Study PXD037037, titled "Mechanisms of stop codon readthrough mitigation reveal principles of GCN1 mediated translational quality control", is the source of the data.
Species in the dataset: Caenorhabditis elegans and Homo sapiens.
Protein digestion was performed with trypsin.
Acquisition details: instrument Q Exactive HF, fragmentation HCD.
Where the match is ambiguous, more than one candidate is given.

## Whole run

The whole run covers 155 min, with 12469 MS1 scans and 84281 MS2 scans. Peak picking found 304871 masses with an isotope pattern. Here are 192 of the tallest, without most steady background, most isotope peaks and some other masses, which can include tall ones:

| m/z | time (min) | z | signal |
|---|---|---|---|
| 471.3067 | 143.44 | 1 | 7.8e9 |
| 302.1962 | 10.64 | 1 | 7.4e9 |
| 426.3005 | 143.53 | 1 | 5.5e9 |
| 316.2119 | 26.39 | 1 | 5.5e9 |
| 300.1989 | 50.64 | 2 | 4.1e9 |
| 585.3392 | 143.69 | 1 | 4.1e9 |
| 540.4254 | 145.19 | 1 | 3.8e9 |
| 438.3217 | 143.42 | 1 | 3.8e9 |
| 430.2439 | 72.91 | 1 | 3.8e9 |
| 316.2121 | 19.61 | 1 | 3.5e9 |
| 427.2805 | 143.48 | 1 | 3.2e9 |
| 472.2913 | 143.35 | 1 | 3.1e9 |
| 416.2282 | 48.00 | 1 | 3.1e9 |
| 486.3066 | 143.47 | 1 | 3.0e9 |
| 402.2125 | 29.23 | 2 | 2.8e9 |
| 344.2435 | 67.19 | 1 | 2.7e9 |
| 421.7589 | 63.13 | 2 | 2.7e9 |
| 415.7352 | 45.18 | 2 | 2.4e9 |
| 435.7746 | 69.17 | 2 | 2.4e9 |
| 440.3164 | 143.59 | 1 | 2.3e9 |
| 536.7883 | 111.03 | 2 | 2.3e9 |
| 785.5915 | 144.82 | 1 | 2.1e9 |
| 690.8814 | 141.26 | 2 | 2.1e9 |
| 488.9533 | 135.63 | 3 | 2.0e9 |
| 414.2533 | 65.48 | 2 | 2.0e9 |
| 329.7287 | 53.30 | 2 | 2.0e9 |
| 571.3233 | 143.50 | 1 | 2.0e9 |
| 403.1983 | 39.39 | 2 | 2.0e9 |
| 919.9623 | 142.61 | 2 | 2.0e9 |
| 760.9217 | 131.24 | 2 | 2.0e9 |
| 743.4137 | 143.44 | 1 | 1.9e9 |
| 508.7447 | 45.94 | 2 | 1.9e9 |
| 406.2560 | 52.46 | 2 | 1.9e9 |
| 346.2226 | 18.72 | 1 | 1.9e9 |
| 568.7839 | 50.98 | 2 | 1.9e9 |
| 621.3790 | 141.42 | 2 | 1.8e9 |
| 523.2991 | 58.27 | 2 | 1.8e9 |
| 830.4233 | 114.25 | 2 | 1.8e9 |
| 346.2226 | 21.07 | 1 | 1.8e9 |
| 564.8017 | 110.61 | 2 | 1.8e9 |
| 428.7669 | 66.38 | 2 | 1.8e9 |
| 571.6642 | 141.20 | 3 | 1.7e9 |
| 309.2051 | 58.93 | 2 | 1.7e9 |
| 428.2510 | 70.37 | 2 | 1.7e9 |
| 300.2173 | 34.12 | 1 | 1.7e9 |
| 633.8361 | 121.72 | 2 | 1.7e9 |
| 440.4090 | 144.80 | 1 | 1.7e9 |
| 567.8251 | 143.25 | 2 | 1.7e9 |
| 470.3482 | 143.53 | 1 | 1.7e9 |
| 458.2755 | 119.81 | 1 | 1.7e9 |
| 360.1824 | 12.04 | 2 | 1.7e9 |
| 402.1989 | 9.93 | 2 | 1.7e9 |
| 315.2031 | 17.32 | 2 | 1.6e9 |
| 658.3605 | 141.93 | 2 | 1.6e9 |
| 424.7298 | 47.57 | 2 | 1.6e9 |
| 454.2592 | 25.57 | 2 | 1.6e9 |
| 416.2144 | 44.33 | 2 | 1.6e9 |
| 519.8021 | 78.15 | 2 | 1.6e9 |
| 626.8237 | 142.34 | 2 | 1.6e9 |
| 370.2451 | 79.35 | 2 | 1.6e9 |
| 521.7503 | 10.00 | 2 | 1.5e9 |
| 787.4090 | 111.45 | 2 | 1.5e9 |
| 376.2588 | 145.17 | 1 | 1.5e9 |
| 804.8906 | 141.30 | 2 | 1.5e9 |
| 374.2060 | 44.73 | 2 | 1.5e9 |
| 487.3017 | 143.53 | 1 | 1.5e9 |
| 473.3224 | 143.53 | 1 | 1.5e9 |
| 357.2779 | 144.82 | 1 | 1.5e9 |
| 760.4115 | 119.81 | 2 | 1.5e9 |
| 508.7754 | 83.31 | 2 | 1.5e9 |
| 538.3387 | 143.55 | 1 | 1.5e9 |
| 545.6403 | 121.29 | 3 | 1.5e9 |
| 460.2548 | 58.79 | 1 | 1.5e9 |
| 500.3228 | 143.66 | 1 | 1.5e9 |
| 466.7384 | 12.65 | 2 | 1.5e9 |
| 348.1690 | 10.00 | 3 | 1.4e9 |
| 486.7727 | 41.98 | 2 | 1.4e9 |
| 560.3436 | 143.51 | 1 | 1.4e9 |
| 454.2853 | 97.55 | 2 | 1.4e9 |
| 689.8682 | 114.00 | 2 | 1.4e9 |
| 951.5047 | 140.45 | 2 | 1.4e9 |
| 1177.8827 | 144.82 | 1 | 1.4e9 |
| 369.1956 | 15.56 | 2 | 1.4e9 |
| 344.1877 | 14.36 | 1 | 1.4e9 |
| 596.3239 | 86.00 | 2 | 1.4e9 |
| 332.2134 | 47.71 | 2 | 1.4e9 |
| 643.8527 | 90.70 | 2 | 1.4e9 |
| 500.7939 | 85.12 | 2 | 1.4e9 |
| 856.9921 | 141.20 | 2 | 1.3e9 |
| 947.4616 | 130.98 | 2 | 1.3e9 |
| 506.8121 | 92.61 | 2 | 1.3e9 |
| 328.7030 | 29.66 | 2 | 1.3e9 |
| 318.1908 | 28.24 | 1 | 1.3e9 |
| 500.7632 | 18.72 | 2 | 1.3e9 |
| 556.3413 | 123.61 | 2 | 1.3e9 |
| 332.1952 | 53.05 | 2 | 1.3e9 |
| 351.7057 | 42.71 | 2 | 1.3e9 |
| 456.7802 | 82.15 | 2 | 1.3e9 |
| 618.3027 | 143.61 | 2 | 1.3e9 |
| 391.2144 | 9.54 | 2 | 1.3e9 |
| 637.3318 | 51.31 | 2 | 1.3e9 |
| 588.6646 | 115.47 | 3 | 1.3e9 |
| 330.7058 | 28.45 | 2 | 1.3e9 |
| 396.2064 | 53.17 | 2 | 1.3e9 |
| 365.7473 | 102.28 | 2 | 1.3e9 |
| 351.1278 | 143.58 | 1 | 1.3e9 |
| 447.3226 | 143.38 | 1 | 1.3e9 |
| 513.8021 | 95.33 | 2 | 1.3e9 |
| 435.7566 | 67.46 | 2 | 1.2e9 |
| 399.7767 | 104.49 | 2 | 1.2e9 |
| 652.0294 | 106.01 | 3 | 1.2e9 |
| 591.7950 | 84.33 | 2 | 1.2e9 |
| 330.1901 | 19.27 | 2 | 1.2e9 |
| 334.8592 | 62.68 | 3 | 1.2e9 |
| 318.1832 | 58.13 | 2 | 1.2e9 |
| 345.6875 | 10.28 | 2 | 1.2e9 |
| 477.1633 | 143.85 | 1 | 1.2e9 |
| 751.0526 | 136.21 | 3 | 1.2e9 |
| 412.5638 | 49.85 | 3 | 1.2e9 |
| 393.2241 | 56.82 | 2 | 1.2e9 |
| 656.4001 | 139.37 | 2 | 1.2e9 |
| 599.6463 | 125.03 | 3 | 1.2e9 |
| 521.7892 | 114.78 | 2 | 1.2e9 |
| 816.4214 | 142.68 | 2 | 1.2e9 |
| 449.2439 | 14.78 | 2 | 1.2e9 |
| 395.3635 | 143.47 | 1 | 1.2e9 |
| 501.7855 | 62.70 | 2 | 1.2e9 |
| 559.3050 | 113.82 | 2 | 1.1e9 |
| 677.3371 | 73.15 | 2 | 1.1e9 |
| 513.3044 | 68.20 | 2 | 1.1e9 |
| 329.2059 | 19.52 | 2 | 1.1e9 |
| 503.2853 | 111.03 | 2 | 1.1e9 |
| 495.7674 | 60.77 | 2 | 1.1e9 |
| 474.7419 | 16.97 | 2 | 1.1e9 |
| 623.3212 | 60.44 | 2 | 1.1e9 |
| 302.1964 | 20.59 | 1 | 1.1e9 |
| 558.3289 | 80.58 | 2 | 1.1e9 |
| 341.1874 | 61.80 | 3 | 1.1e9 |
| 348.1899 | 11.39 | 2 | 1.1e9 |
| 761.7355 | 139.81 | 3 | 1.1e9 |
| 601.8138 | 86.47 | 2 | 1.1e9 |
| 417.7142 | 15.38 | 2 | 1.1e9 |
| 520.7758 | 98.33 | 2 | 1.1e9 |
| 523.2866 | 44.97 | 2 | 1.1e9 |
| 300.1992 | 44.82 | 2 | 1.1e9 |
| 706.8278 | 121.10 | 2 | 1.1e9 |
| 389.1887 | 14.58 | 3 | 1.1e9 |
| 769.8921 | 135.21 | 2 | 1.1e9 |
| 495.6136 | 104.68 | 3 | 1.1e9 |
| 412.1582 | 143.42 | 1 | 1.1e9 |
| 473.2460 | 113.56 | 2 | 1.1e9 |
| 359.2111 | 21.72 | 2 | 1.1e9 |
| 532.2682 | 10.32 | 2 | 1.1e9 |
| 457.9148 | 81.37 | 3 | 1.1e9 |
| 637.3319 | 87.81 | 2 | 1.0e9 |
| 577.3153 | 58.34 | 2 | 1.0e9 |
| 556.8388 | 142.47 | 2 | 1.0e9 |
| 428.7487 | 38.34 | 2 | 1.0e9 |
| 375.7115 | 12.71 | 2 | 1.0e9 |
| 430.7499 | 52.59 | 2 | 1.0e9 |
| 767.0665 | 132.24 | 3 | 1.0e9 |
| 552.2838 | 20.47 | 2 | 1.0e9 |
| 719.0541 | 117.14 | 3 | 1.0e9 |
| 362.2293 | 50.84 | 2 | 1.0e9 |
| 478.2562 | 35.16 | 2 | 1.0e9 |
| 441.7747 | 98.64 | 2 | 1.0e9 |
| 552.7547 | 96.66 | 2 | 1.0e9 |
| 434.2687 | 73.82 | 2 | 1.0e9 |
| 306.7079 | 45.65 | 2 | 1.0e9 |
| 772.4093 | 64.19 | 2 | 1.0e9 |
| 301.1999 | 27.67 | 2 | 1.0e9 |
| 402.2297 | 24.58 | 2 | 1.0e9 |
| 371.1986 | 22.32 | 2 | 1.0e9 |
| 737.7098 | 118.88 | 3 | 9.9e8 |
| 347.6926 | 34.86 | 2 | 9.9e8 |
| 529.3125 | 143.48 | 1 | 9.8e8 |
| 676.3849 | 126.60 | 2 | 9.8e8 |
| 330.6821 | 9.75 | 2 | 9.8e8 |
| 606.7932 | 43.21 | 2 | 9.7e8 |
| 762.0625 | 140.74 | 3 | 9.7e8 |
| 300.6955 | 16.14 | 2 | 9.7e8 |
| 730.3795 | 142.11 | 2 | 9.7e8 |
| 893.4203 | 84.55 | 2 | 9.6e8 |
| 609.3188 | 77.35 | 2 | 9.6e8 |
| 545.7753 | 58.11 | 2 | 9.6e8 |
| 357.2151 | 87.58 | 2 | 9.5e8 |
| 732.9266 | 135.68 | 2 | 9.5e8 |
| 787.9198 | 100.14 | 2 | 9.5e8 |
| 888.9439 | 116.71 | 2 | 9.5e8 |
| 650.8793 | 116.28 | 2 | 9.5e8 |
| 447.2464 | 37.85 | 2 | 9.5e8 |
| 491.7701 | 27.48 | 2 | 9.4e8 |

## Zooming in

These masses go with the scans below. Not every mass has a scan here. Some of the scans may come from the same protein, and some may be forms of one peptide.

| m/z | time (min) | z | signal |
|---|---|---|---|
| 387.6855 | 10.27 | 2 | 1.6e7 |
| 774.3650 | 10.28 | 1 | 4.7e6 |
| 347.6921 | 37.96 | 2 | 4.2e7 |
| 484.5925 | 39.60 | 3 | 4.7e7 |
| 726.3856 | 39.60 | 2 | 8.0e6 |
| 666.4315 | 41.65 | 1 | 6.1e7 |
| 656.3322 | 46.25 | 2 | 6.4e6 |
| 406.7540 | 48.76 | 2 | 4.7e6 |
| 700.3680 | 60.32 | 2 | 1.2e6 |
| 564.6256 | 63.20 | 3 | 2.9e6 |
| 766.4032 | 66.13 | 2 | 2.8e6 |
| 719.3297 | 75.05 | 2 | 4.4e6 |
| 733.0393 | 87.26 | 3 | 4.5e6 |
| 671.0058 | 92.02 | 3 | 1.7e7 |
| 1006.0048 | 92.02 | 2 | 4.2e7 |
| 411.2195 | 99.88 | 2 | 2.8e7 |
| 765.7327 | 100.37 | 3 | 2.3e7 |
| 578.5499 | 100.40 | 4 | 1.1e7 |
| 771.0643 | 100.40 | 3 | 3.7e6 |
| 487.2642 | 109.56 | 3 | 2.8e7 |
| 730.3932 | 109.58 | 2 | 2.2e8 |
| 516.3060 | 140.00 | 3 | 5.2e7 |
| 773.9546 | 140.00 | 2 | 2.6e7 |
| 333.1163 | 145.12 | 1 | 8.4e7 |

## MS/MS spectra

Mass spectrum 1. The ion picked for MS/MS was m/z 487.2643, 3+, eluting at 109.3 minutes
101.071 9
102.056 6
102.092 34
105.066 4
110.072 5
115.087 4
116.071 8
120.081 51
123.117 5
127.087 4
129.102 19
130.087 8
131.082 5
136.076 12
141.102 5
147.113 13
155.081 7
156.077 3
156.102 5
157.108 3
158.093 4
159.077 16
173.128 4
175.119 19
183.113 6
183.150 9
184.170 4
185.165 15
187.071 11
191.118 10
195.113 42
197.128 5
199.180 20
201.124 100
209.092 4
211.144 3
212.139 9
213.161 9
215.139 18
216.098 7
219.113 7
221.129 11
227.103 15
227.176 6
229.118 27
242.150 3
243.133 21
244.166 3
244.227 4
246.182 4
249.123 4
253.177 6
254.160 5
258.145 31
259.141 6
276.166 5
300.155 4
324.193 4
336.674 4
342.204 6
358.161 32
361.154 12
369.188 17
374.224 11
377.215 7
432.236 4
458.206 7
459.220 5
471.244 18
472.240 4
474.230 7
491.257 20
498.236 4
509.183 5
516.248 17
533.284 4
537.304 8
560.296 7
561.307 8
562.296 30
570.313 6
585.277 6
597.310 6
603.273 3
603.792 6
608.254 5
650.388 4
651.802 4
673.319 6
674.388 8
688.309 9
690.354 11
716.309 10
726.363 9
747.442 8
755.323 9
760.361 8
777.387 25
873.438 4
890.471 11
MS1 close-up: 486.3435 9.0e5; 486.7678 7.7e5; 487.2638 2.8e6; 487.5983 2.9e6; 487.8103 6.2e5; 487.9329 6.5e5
Peptide matches:
  DIELVISQANTTR (very high)
Ions assigned: immonium Q = 101.071, immonium E = 102.056, y1-H2O = 157.108, y1-NH3 = 158.093, y1 = 175.119, a2 = 201.124, b2 = 229.118, y2-NH3 = 259.141, y2 = 276.166, int ELV-H2O = 324.193, y6-H2O²⁺ = 336.674, int ELV = 342.204, b3 = 358.161, y3 = 377.215, b4 = 471.244, y4-NH3 = 474.230, y4 = 491.257, y5 = 562.296, b5 = 570.313, y6 = 690.354, y7-NH3 = 760.361, y7 = 777.387, y8-NH3 = 873.438, y8 = 890.471

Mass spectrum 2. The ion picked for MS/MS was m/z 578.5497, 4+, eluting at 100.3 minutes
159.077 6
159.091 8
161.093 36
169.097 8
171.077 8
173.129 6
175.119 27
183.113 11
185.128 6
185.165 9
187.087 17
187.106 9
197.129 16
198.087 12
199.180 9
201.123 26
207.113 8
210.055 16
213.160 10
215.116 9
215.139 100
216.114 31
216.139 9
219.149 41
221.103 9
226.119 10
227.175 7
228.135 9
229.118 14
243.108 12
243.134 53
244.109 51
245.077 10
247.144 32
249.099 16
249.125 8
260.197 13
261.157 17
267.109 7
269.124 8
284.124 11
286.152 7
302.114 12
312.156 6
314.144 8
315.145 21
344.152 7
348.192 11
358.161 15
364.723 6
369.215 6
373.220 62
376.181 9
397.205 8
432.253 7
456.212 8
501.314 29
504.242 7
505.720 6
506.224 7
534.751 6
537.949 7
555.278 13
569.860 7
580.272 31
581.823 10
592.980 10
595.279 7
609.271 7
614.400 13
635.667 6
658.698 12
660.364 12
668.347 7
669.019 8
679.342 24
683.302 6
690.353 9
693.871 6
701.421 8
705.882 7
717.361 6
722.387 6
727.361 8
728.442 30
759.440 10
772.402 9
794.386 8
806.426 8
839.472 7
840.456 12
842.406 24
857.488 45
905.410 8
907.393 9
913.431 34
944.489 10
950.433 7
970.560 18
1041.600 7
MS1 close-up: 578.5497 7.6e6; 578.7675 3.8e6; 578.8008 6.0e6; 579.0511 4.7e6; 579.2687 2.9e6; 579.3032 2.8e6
Peptide matches:
  IEDLTQHAQM[+15.9949]SAIENLKPTR (very high)
Ions assigned: y1 = 175.119, a2 = 215.139, b2 = 243.134, b3 = 358.161, y6²⁺ = 364.723, y3 = 373.220, y4 = 501.314, y14³⁺ = 537.949, y5 = 614.400, b18³⁺ = 679.342, y18³⁺ = 690.353, y6 = 728.442, y14²⁺ = 806.426, y7-H2O = 839.472, y7-NH3 = 840.456, y7 = 857.488, y8 = 970.560, y9 = 1041.600

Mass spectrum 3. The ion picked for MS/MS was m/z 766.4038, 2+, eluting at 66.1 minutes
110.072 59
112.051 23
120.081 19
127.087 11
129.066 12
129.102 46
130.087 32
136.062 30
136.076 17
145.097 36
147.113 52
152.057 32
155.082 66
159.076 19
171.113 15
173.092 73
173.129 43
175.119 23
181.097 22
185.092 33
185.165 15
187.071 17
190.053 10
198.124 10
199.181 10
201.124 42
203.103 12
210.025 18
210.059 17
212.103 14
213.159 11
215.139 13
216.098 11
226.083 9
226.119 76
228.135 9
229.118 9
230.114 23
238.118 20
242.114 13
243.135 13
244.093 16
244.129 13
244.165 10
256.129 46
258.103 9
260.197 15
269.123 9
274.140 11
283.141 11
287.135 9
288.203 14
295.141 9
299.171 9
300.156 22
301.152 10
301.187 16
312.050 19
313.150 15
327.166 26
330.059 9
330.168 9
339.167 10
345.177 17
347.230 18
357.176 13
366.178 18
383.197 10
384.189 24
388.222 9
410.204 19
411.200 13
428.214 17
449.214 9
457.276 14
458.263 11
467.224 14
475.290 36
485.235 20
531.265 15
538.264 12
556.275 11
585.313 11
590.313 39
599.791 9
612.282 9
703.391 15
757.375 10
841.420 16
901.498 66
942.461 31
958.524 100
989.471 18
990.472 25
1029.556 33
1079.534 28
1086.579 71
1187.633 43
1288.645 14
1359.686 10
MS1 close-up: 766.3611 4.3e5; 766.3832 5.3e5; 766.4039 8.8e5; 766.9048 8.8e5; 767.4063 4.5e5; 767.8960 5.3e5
Peptide matches:
  ATATTGAGPTIDQSLK (very high)
Ions assigned: int GA = 129.066, y1-H2O = 129.102, y1-NH3 = 130.087, a2 = 145.097, y1 = 147.113, b2-H2O = 155.082, int TG = 159.076, b2 = 173.092, int SL-CO = 173.129, int TT-H2O = 185.092, int SL = 201.124, int TT = 203.103, int TGA-H2O = 212.103, int TI = 215.139, int QS = 216.098, b3-H2O = 226.119, int ID = 229.118, int TGA = 230.114, int GPT-H2O = 238.118, int DQ = 244.093, b3 = 244.129, int GPT = 256.129, y2 = 260.197, int TAT = 274.140, int GAGP = 283.141, int TGAG = 287.135, b4-H2O = 327.166, int TID = 330.168, b4 = 345.177, y3 = 347.230, int IDQ = 357.176, b5-H2O = 428.214, y4-H2O = 457.276, y4-NH3 = 458.263, y4 = 475.290, b6-H2O = 485.235, b7-H2O = 556.275, y12-H2O²⁺ = 585.313, y5 = 590.313, y6 = 703.391, y8 = 901.498, y9 = 958.524, y10 = 1029.556, y11 = 1086.579, y12 = 1187.633

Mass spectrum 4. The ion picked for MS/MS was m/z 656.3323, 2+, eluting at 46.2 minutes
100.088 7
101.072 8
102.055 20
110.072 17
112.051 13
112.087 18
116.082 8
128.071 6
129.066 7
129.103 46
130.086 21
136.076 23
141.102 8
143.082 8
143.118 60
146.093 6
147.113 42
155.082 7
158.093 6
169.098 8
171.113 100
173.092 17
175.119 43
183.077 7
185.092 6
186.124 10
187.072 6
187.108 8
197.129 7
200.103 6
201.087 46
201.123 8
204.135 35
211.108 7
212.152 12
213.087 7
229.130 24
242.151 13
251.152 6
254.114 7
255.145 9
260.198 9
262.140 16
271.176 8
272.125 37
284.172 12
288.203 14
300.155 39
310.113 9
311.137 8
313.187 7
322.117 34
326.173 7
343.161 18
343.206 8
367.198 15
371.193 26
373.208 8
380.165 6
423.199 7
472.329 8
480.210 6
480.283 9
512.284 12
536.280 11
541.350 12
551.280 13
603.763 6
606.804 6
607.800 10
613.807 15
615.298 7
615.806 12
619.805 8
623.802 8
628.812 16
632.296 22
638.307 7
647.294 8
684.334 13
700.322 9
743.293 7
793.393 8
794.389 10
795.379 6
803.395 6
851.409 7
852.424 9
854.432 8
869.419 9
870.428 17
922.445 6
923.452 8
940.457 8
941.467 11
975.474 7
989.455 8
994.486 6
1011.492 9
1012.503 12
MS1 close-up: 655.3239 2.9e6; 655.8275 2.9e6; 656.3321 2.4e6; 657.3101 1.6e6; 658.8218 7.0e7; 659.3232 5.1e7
Peptide matches: not identified

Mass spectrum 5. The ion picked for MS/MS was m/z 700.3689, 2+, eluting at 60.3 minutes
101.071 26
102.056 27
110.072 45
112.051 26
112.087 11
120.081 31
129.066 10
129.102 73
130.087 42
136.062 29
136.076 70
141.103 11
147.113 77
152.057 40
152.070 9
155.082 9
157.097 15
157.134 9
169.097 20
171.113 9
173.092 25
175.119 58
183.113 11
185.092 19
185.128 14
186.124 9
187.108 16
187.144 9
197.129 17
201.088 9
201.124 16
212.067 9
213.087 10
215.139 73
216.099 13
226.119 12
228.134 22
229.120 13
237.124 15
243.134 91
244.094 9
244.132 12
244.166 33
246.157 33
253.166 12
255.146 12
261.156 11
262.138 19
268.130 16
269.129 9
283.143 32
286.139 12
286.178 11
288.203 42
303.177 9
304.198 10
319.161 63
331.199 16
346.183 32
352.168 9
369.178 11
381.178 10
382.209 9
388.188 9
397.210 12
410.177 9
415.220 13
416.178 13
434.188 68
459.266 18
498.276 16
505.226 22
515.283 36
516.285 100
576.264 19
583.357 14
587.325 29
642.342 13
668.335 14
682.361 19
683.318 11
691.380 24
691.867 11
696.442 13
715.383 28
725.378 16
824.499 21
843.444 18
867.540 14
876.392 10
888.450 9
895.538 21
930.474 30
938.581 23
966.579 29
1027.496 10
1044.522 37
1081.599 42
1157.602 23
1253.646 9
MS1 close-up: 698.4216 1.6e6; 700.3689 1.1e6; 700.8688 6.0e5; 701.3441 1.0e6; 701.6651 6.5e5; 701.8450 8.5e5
Peptide matches:
  LELNSQQQLGNR (very high)
Ions assigned: immonium Q = 101.071, immonium E = 102.056, immonium R-NH3 = 112.087, y1 = 175.119, a2 = 215.139, b2 = 243.134, y3 = 346.183, y4 = 459.266, y5 = 587.325, y6 = 715.383, y7 = 843.444, y8 = 930.474, y9-NH3 = 1027.496, y9 = 1044.522, y10 = 1157.602

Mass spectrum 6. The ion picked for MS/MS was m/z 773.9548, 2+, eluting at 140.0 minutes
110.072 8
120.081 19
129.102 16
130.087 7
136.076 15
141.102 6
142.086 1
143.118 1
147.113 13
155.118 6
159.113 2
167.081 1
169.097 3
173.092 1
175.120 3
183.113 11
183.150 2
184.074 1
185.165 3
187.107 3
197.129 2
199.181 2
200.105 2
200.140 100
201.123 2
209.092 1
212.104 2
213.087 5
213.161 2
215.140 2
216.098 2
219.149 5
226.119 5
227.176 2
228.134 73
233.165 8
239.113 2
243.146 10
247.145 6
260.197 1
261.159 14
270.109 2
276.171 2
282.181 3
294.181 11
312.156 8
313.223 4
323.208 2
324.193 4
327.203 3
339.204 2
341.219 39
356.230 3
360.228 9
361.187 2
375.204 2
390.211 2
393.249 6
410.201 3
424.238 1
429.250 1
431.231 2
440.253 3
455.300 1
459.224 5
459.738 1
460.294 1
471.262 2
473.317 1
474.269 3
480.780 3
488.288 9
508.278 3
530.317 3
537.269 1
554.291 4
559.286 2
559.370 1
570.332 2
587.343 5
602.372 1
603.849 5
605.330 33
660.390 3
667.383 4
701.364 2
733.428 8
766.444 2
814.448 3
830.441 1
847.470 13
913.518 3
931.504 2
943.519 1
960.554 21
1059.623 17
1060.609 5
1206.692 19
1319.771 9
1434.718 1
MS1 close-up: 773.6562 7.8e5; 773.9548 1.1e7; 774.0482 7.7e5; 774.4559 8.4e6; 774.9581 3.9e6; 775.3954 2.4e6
Peptide matches:
  NILFVINKPDVFK (very high)
Ions assigned: immonium F = 120.081, y1-H2O = 129.102, y1-NH3 = 130.087, y1 = 147.113, int VI-CO = 185.165, int IL-CO = 199.181, a2 = 200.140, int PD = 213.087, int VI = 213.161, int FV-CO = 219.149, int IL = 227.176, b2 = 228.134, int LF-CO = 233.165, int NK = 243.146, int FV = 247.145, int LF = 261.159, y2-H2O = 276.171, y2 = 294.181, int PDV = 312.156, a3 = 313.223, b3-H2O = 323.208, b3-NH3 = 324.193, int VIN = 327.203, b3 = 341.219, int INK = 356.230, int LFV = 360.228, y3 = 393.249, y7²⁺ = 424.238, int KPDV = 440.253, int VINK = 455.300, int PDVF = 459.224, a4 = 460.294, b4-NH3 = 471.262, int ILFV = 473.317, int FVIN = 474.269, y8²⁺ = 480.780, b4 = 488.288, y4 = 508.278, y9²⁺ = 530.317, b5-NH3 = 570.332, y10²⁺ = 603.849, y5 = 605.330, y11²⁺ = 660.390, y6 = 733.428, y7-NH3 = 830.441, y7 = 847.470, y8-NH3 = 943.519, y8 = 960.554, y9 = 1059.623, y10 = 1206.692, y11 = 1319.771

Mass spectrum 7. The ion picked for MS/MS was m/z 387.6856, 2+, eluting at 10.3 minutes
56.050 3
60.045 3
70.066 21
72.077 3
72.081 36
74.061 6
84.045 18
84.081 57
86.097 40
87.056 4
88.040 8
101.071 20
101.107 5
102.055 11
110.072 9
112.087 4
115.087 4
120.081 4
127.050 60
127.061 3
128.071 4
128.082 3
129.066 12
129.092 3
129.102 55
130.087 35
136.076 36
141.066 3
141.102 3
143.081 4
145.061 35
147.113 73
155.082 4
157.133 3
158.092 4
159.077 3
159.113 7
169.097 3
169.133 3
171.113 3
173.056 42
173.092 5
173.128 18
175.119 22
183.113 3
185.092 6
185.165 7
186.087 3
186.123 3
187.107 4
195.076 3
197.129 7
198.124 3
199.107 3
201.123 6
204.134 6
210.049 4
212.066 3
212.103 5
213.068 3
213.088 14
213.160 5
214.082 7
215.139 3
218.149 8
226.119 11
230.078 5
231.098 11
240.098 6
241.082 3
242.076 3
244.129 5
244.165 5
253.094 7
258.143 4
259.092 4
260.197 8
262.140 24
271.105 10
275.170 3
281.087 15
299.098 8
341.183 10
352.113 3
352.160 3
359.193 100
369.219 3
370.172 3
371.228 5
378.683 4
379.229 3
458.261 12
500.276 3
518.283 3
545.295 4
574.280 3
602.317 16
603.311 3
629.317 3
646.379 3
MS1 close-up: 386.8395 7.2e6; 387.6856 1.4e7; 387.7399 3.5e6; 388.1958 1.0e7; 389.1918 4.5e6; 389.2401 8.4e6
Peptide matches:
  GDGSVPDK (very high)
Ions assigned: immonium S = 60.045, immonium P = 70.066, immonium V = 72.081, immonium K-NH3 = 84.081, immonium D = 88.040, immonium K = 101.107, y1-H2O = 129.102, y1-NH3 = 130.087, a2 = 145.061, y1 = 147.113, b2 = 173.056, b3-H2O = 212.066, b3 = 230.078, y2-H2O = 244.129, y2 = 262.140, b4-H2O = 299.098, y3-H2O = 341.183, y3 = 359.193, precursor-H2O²⁺ = 378.683, y4 = 458.261, y5 = 545.295, y6 = 602.317

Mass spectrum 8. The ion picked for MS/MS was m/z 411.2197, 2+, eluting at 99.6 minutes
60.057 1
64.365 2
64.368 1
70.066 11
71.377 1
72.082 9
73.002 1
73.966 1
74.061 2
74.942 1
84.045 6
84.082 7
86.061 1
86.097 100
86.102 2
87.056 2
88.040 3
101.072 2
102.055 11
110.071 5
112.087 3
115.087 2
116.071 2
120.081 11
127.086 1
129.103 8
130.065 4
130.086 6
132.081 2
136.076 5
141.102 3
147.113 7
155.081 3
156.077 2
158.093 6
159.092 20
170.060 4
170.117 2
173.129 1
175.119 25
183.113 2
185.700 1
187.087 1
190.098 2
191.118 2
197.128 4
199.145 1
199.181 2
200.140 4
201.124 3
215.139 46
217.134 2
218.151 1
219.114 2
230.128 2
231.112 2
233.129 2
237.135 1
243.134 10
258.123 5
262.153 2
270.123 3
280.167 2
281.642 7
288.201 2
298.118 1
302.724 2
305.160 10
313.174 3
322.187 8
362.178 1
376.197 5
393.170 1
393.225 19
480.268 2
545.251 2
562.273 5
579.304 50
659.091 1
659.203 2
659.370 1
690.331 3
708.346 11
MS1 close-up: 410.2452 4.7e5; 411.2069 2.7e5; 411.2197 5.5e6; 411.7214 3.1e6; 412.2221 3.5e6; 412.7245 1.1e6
Peptide matches: unknown

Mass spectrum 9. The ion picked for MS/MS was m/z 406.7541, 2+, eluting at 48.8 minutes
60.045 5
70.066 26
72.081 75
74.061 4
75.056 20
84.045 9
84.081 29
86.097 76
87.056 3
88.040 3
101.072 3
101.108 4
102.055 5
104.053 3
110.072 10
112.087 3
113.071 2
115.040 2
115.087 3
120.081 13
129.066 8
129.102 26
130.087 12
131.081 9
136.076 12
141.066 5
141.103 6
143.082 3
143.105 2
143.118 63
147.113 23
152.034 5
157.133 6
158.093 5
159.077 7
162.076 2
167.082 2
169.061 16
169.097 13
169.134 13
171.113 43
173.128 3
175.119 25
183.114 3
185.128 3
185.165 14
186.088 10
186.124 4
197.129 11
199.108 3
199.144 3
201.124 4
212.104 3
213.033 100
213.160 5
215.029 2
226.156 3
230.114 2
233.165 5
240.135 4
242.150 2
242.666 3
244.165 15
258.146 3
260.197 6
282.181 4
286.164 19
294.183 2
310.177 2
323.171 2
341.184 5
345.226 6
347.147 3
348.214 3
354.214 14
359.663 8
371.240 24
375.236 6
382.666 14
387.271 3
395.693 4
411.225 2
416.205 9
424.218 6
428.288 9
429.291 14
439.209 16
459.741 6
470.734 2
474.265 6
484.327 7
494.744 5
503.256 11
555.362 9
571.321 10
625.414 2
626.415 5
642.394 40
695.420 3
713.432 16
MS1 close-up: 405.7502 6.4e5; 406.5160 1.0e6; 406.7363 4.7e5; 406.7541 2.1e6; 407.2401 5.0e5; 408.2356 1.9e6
Peptide matches:
  VASALPVR (very high)
Ions assigned: immonium S = 60.045, immonium P = 70.066, immonium V = 72.081, immonium L/I = 86.097, immonium R-NH3 = 112.087, a2 = 143.118, y1-NH3 = 158.093, b2 = 171.113, y1 = 175.119, int ASA-H2O = 212.104, int ASA = 230.114, b3-H2O = 240.135, y4²⁺ = 242.666, b3 = 258.146, int ALP = 282.181, y7-H2O²⁺ = 348.214, y3-NH3 = 354.214, y3 = 371.240, y4 = 484.327, y5 = 555.362, y6 = 642.394, y7-H2O = 695.420, y7 = 713.432

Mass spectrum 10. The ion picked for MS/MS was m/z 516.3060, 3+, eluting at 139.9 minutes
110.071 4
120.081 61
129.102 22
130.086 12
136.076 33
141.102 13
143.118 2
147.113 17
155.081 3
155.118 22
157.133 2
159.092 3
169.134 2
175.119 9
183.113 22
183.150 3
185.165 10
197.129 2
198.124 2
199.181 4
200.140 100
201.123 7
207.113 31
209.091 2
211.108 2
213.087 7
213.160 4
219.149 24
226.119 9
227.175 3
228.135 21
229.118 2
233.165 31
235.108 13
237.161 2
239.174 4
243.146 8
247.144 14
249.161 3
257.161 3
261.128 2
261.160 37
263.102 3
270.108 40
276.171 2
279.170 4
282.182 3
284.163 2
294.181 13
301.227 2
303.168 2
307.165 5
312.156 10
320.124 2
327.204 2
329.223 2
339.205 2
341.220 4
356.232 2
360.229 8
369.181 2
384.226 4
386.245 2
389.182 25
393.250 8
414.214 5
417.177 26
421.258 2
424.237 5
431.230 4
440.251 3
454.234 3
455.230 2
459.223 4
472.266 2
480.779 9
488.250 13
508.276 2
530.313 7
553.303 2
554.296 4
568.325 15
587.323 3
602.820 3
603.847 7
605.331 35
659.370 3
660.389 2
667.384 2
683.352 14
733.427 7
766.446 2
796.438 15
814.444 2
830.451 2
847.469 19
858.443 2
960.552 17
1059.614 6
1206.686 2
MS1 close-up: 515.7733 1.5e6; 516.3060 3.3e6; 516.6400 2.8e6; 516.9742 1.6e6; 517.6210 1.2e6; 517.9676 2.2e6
Same neutral mass as scan 6, at another charge and at about the same time. Shared peaks include that scan's y7²⁺, y8, y8²⁺, y9, y9²⁺, y10, y10²⁺ and y11²⁺.
Peptide matches:
  NILFVINKPDVFK (very high)
Ions assigned: immonium F = 120.081, y1-H2O = 129.102, y1-NH3 = 130.086, y1 = 147.113, y3²⁺ = 197.129, a2 = 200.140, b2-NH3 = 211.108, b2 = 228.135, y2-H2O = 276.171, y2 = 294.181, y5²⁺ = 303.168, int PDV = 312.156, int VIN = 327.204, b3 = 341.220, int INK = 356.232, int LFV = 360.229, y3 = 393.250, y7²⁺ = 424.237, int KPDV = 440.251, int PDVF = 459.223, y8-NH3²⁺ = 472.266, y8²⁺ = 480.779, y4 = 508.276, y9²⁺ = 530.313, y5-H2O = 587.323, y10²⁺ = 603.847, y5 = 605.331, y11²⁺ = 660.389, y6 = 733.427, y7 = 847.469, y8 = 960.552, y9 = 1059.614, y10 = 1206.686

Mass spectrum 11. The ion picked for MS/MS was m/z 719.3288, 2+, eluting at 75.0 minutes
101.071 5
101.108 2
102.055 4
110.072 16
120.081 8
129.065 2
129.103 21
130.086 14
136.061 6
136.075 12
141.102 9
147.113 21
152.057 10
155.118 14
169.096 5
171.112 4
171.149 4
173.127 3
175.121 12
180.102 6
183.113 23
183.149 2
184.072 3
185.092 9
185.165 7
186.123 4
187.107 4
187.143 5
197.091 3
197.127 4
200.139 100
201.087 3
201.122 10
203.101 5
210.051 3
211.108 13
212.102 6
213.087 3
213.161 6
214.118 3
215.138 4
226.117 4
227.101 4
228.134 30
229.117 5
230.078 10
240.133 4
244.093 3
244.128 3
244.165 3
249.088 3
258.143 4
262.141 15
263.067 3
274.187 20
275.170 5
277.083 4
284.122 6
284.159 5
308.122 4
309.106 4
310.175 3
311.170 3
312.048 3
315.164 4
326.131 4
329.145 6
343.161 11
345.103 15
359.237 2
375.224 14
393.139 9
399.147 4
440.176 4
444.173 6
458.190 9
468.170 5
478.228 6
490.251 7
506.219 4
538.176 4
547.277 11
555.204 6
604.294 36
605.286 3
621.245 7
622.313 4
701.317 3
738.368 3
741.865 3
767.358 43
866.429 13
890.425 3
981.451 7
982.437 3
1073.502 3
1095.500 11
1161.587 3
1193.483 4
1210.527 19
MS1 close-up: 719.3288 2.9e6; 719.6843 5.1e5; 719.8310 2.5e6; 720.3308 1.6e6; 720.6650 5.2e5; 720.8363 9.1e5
Peptide matches:
  NLDNDVYGGDLDK (very high)
Ions assigned: immonium K = 101.108, y1-H2O = 129.103, y1-NH3 = 130.086, immonium Y = 136.075, y1 = 147.113, a2 = 200.139, int LD-CO = 201.122, b2-NH3 = 211.108, b2 = 228.134, int LD = 229.117, int DN = 230.078, y2-H2O = 244.128, y2 = 262.141, a3 = 315.164, b3-NH3 = 326.131, int NDV = 329.145, b3 = 343.161, int DND = 345.103, y3 = 375.224, int YGGD = 393.139, b4-NH3 = 440.176, int DNDV = 444.173, int LDND = 458.190, y4 = 490.251, y5 = 547.277, b5-NH3 = 555.204, y6 = 604.294, y7 = 767.358, y8 = 866.429, y9 = 981.451, y10 = 1095.500, y11-NH3 = 1193.483, y11 = 1210.527

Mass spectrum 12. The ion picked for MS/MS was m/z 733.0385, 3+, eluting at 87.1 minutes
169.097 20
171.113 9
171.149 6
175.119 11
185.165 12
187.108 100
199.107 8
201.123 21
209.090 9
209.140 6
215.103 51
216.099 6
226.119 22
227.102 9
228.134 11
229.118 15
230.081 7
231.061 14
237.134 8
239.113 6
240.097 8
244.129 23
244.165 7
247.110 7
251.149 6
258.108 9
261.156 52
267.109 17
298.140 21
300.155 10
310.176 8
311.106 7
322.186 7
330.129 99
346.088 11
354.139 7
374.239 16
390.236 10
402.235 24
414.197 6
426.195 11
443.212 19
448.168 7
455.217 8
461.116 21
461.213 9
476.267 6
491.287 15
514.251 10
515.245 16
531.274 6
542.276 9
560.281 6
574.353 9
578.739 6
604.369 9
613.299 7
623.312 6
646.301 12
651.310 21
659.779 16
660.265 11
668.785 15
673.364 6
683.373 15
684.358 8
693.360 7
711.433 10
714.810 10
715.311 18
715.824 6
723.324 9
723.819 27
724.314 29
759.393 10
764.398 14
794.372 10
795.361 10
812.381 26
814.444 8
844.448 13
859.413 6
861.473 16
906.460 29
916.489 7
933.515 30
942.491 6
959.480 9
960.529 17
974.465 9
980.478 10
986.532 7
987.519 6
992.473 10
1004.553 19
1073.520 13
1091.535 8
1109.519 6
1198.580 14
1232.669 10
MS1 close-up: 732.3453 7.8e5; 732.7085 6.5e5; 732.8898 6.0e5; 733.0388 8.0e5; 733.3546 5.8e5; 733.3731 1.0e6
Peptide matches:
  TPTNTPAEPAEQVQEITGK[+58.0055]K (low)
  TPTNTPAEPAEQVQEITGKK[+58.0055] (very low)
Ions assigned for the first candidate: a2 = 171.113, y3-NH3²⁺ = 187.108, b2 = 199.107, int PAE = 298.140, b3 = 300.155, y3 = 390.236, b4 = 414.197, y4 = 491.287, b5 = 515.245, y5 = 604.369, y12-H2O²⁺ = 684.358, y12²⁺ = 693.360, b8-H2O = 794.372, b8-NH3 = 795.361, b8 = 812.381, y7-NH3 = 844.448, y7 = 861.473, y8 = 960.529, b10 = 980.478, b11 = 1109.519

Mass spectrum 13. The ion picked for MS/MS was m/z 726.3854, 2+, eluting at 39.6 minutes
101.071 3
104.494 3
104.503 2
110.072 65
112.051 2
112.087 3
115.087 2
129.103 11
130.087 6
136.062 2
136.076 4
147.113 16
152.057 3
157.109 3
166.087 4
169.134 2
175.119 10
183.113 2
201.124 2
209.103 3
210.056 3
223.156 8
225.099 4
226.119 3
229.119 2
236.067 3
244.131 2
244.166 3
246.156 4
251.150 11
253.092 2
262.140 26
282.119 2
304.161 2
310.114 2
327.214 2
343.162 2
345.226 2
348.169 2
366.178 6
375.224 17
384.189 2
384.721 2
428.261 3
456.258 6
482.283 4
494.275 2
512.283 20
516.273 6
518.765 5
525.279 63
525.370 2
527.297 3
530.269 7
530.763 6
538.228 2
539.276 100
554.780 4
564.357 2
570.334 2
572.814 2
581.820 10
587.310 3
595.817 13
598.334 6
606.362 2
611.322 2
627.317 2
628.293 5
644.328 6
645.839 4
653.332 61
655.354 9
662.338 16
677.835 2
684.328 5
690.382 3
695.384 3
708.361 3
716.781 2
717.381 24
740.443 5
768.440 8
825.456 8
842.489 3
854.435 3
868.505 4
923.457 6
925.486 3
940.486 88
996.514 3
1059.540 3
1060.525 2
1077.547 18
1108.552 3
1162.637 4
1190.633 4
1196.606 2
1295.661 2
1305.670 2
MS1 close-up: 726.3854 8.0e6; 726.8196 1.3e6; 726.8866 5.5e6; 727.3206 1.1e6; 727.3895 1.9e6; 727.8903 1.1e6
Peptide matches:
  RVAEAAGLGDHIDK (very high)
Ions assigned: immonium H = 110.072, immonium R-NH3 = 112.087, y1-H2O = 129.103, y1-NH3 = 130.087, y1 = 147.113, int ID-CO = 201.124, int HI-CO = 223.156, int DH-CO = 225.099, int ID = 229.119, y2-H2O = 244.131, int HI = 251.150, int DH = 253.092, y2 = 262.140, int GDH = 310.114, b3 = 327.214, int AEAA = 343.162, int DHI = 366.178, y3 = 375.224, b8²⁺ = 384.721, a4 = 428.261, b4 = 456.258, y4-H2O = 494.275, y4 = 512.283, b5 = 527.297, b11-H2O²⁺ = 530.269, b11-NH3²⁺ = 530.763, b11²⁺ = 539.276, a6 = 570.334, b12-NH3²⁺ = 587.310, b12²⁺ = 595.817, b6 = 598.334, y5 = 627.317, b13-H2O²⁺ = 644.328, b13²⁺ = 653.332, b7 = 655.354, y6 = 684.328, precursor-H2O²⁺ = 717.381, a8 = 740.443, b8 = 768.440, b9 = 825.456, y8 = 854.435, b10-NH3 = 923.457, y9 = 925.486, b10 = 940.486, y10 = 996.514, b11-H2O = 1059.540, b11-NH3 = 1060.525, b11 = 1077.547, a12 = 1162.637, b12 = 1190.633, y12 = 1196.606, y13 = 1295.661, b13 = 1305.670

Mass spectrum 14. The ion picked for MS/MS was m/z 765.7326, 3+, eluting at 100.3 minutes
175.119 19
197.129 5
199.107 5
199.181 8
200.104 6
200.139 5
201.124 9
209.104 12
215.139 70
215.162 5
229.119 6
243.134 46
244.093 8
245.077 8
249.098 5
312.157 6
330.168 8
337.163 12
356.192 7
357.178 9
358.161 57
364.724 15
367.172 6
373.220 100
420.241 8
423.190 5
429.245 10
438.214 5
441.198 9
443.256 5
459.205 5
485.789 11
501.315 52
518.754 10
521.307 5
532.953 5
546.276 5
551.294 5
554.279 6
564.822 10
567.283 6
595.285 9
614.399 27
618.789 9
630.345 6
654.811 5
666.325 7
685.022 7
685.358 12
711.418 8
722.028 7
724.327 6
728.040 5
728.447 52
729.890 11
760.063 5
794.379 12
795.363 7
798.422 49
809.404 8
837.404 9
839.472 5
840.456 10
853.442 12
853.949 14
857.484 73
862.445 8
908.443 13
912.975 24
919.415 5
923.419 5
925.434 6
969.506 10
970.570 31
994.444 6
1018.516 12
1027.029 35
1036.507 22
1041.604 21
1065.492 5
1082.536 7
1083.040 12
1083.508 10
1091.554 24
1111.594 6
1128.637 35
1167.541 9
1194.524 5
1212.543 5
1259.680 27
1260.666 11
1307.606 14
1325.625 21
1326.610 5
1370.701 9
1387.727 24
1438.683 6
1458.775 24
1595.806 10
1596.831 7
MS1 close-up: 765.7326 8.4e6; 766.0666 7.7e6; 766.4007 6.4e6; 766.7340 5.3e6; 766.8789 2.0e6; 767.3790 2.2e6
Relative to scan 2, this peptide measures about 15.99 Da lighter. The peaks in common include scan 2's y3, y4, y5, y6, y6²⁺, y7, y8 and y9. Moved by the same mass, divided by the ion's charge: that scan's y14²⁺ to 798.422, y18³⁺ to 685.022.
Peptide matches:
  IEDLTQHAQMSAIENLKPTR (very high)
Ions assigned: y1 = 175.119, int PT = 199.107, int AQ = 200.104, int DL-CO = 201.124, int HA = 209.104, a2 = 215.139, int DL = 229.119, b2 = 243.134, int EN = 244.093, int ED = 245.077, a3 = 330.168, int QHA = 337.163, y3-NH3 = 356.192, int IEN = 357.178, b3 = 358.161, y6²⁺ = 364.724, int TQH = 367.172, y3 = 373.220, y7-H2O²⁺ = 420.241, y7²⁺ = 429.245, int EDLT = 459.205, y8²⁺ = 485.789, y4 = 501.315, b9²⁺ = 518.754, y9²⁺ = 521.307, b5-H2O = 554.279, y10²⁺ = 564.822, y5 = 614.399, b11-H2O²⁺ = 618.789, y11²⁺ = 630.345, y18³⁺ = 685.022, y18³⁺ iso1 = 685.358, y6-NH3 = 711.418, y19³⁺ = 728.040, y6 = 728.447, y13²⁺ = 729.890, precursor-NH3³⁺ = 760.063, y14²⁺ = 798.422, b7 = 837.404, y7-H2O = 839.472, y7-NH3 = 840.456, y15-H2O²⁺ = 853.442, y15-H2O²⁺ iso1 = 853.949, y7 = 857.484, y15²⁺ = 862.445, b8 = 908.443, y16²⁺ = 912.975, y17²⁺ = 969.506, y8 = 970.570, y18-NH3²⁺ = 1018.516, y18²⁺ = 1027.029, b9 = 1036.507, y9 = 1041.604, y19-H2O²⁺ = 1082.536, y19-NH3²⁺ = 1083.040, y19²⁺ = 1091.554, y10 = 1128.637, b10 = 1167.541, y11 = 1259.680, b12-H2O = 1307.606, b12 = 1325.625, y12-NH3 = 1370.701, y12 = 1387.727, y13 = 1458.775

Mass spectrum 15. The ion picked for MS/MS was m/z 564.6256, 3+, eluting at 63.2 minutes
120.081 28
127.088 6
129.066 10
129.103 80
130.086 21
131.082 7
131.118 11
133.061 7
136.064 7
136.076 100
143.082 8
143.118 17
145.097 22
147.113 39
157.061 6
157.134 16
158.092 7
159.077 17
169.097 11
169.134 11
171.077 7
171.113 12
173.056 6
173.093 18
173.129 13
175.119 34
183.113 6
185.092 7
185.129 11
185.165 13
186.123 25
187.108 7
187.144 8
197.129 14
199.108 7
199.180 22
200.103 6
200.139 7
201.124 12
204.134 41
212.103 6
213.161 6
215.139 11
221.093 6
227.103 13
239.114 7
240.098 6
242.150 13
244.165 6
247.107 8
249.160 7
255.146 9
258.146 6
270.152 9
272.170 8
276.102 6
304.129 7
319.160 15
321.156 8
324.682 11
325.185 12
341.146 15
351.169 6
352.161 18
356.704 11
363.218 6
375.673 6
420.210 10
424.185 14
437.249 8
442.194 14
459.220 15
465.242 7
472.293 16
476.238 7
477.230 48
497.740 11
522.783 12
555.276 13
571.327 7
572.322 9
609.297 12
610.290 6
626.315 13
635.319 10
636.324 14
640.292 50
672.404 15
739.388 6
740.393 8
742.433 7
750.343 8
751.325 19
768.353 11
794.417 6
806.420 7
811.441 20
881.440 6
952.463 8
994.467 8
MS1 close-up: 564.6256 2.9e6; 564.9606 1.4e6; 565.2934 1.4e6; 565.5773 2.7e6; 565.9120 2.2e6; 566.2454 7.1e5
Peptide matches:
  GKPENTLALQYGTDGK (very high)
Ions assigned: y1-H2O = 129.103, y1-NH3 = 130.086, immonium Y = 136.076, y1 = 147.113, b2-NH3 = 169.097, b2 = 186.123, y2-NH3 = 187.108, y2 = 204.134, y3 = 319.160, int PEN = 341.146, y7-H2O²⁺ = 375.673, y4 = 420.210, int PENT = 442.194, y5-H2O = 459.220, y5 = 477.230, int PENTL = 555.276, b6-H2O = 609.297, b6-NH3 = 610.290, int PENTLA = 626.315, y6 = 640.292, b7 = 740.393, y7-H2O = 750.343, y7-NH3 = 751.325, y7 = 768.353, b8 = 811.441, y8 = 881.440, y9 = 952.463

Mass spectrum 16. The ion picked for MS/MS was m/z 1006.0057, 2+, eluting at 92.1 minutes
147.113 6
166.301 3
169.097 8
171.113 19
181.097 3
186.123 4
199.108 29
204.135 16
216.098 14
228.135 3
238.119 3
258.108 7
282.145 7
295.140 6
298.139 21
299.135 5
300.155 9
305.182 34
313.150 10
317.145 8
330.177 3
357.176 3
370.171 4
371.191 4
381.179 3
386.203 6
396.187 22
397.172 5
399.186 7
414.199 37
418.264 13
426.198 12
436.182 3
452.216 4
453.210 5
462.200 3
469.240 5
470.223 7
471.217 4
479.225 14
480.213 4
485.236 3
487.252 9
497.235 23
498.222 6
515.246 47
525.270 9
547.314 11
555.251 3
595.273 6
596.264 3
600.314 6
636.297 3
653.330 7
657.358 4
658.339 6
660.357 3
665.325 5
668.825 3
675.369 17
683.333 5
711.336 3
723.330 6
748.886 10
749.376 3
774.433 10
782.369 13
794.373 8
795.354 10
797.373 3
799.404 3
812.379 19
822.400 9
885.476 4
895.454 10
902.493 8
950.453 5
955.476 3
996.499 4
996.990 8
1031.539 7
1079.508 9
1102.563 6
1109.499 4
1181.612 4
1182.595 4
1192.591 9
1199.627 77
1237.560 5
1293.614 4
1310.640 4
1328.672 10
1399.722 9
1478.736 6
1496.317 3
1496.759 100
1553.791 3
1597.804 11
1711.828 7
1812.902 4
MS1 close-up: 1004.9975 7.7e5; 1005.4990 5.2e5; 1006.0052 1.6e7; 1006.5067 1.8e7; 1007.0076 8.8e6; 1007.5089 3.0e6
Peptide matches:
  TPTNTPAEPAEQVQEITGK (very high)
Ions assigned: y1 = 147.113, int PA = 169.097, a2 = 171.113, b2-H2O = 181.097, y2-H2O = 186.123, b2 = 199.108, y2 = 204.135, int TN = 216.098, int QV = 228.135, int EQ = 258.108, b3-H2O = 282.145, int PTN-H2O = 295.140, int PAE = 298.139, int TNT-H2O = 299.135, b3 = 300.155, y3 = 305.182, int PTN = 313.150, int TNT = 317.145, int EQV = 357.176, int QEI = 371.191, a4 = 386.203, b4-H2O = 396.187, b4-NH3 = 397.172, int TPAE = 399.186, b4 = 414.199, y4 = 418.264, int PAEQ = 426.198, int EQVQ = 485.236, a5 = 487.252, b5-H2O = 497.235, b5-NH3 = 498.222, b5 = 515.246, int PAEQV = 525.270, y5 = 547.314, b6-NH3 = 595.273, y11²⁺ = 600.314, int PAEQVQ = 653.330, y6-H2O = 657.358, y6-NH3 = 658.339, b7-H2O = 665.325, y6 = 675.369, b7 = 683.333, y14²⁺ = 748.886, y7 = 774.433, b8-H2O = 794.373, b8-NH3 = 795.354, y15²⁺ = 799.404, b8 = 812.379, y8-NH3 = 885.476, y8 = 902.493, y18²⁺ = 955.476, precursor-H2O²⁺ = 996.990, y9 = 1031.539, y10 = 1102.563, b11 = 1109.499, y11-H2O = 1181.612, y11-NH3 = 1182.595, y11 = 1199.627, b12 = 1237.560, y12-H2O = 1310.640, y12 = 1328.672, y13 = 1399.722, y14-H2O = 1478.736, y14 = 1496.759, y15 = 1597.804, y16 = 1711.828, y17 = 1812.902

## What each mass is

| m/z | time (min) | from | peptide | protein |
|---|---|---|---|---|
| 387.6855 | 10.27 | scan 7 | GDGSVPDK | coa-5 |
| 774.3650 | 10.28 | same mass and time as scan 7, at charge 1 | GDGSVPDK | coa-5 |
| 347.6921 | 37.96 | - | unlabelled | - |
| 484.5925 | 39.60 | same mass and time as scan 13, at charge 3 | RVAEAAGLGDHIDK | icd-2 |
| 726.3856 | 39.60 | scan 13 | RVAEAAGLGDHIDK | icd-2 |
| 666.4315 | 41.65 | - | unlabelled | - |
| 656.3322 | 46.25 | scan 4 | unlabelled | - |
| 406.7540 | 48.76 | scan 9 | VASALPVR | T27F2.1 |
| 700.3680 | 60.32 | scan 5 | LELNSQQQLGNR | EGF-like domain-containing protein (Q21015) |
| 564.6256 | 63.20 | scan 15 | GKPENTLALQYGTDGK | T27F2.1 |
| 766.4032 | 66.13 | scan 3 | ATATTGAGPTIDQSLK | EGF-like domain-containing protein (Q21015) |
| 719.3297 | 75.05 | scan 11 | NLDNDVYGGDLDK | T27F2.1 |
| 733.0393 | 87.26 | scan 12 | TPTNTPAEPAEQVQEITGK[+58.0055]K (only a guess) | Nucleolar protein 16 (A0A4V0IJD5), if the peptide is right |
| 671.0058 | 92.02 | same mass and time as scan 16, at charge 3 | TPTNTPAEPAEQVQEITGK | Nucleolar protein 16 (A0A4V0IJD5) |
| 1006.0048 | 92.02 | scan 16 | TPTNTPAEPAEQVQEITGK | Nucleolar protein 16 (A0A4V0IJD5) |
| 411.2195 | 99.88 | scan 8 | unlabelled | - |
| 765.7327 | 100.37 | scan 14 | IEDLTQHAQMSAIENLKPTR | icd-2 |
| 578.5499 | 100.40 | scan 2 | IEDLTQHAQM[+15.9949]SAIENLKPTR | icd-2 |
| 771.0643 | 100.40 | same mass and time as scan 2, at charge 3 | IEDLTQHAQM[+15.9949]SAIENLKPTR | icd-2 |
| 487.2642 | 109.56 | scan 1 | DIELVISQANTTR | icd-2 |
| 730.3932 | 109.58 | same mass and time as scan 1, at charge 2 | DIELVISQANTTR | icd-2 |
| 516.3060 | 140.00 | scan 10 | NILFVINKPDVFK | icd-2 |
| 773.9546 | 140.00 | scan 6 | NILFVINKPDVFK | icd-2 |
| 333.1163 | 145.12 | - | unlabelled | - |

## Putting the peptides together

- Scans 1, 2, 6, 10, 13 and 14: 4 peptides of Nascent polypeptide-associated complex subunit alpha (icd-2, Q86S66). These scans cover residues 38-51, 87-99, 114-133 and 160-172 of its 195 residues.
- Scans 3 and 5: 2 peptides of EGF-like domain-containing protein (CELE_F58H1.6, Q21015). These scans cover residues 113-124 and 157-172 of its 273 residues.
- Scans 9, 11 and 15: 3 peptides of Uncharacterized protein T27F2.1 (T27F2.1, Q22836). These scans cover residues 86-101, 164-171 and 456-468 of its 535 residues.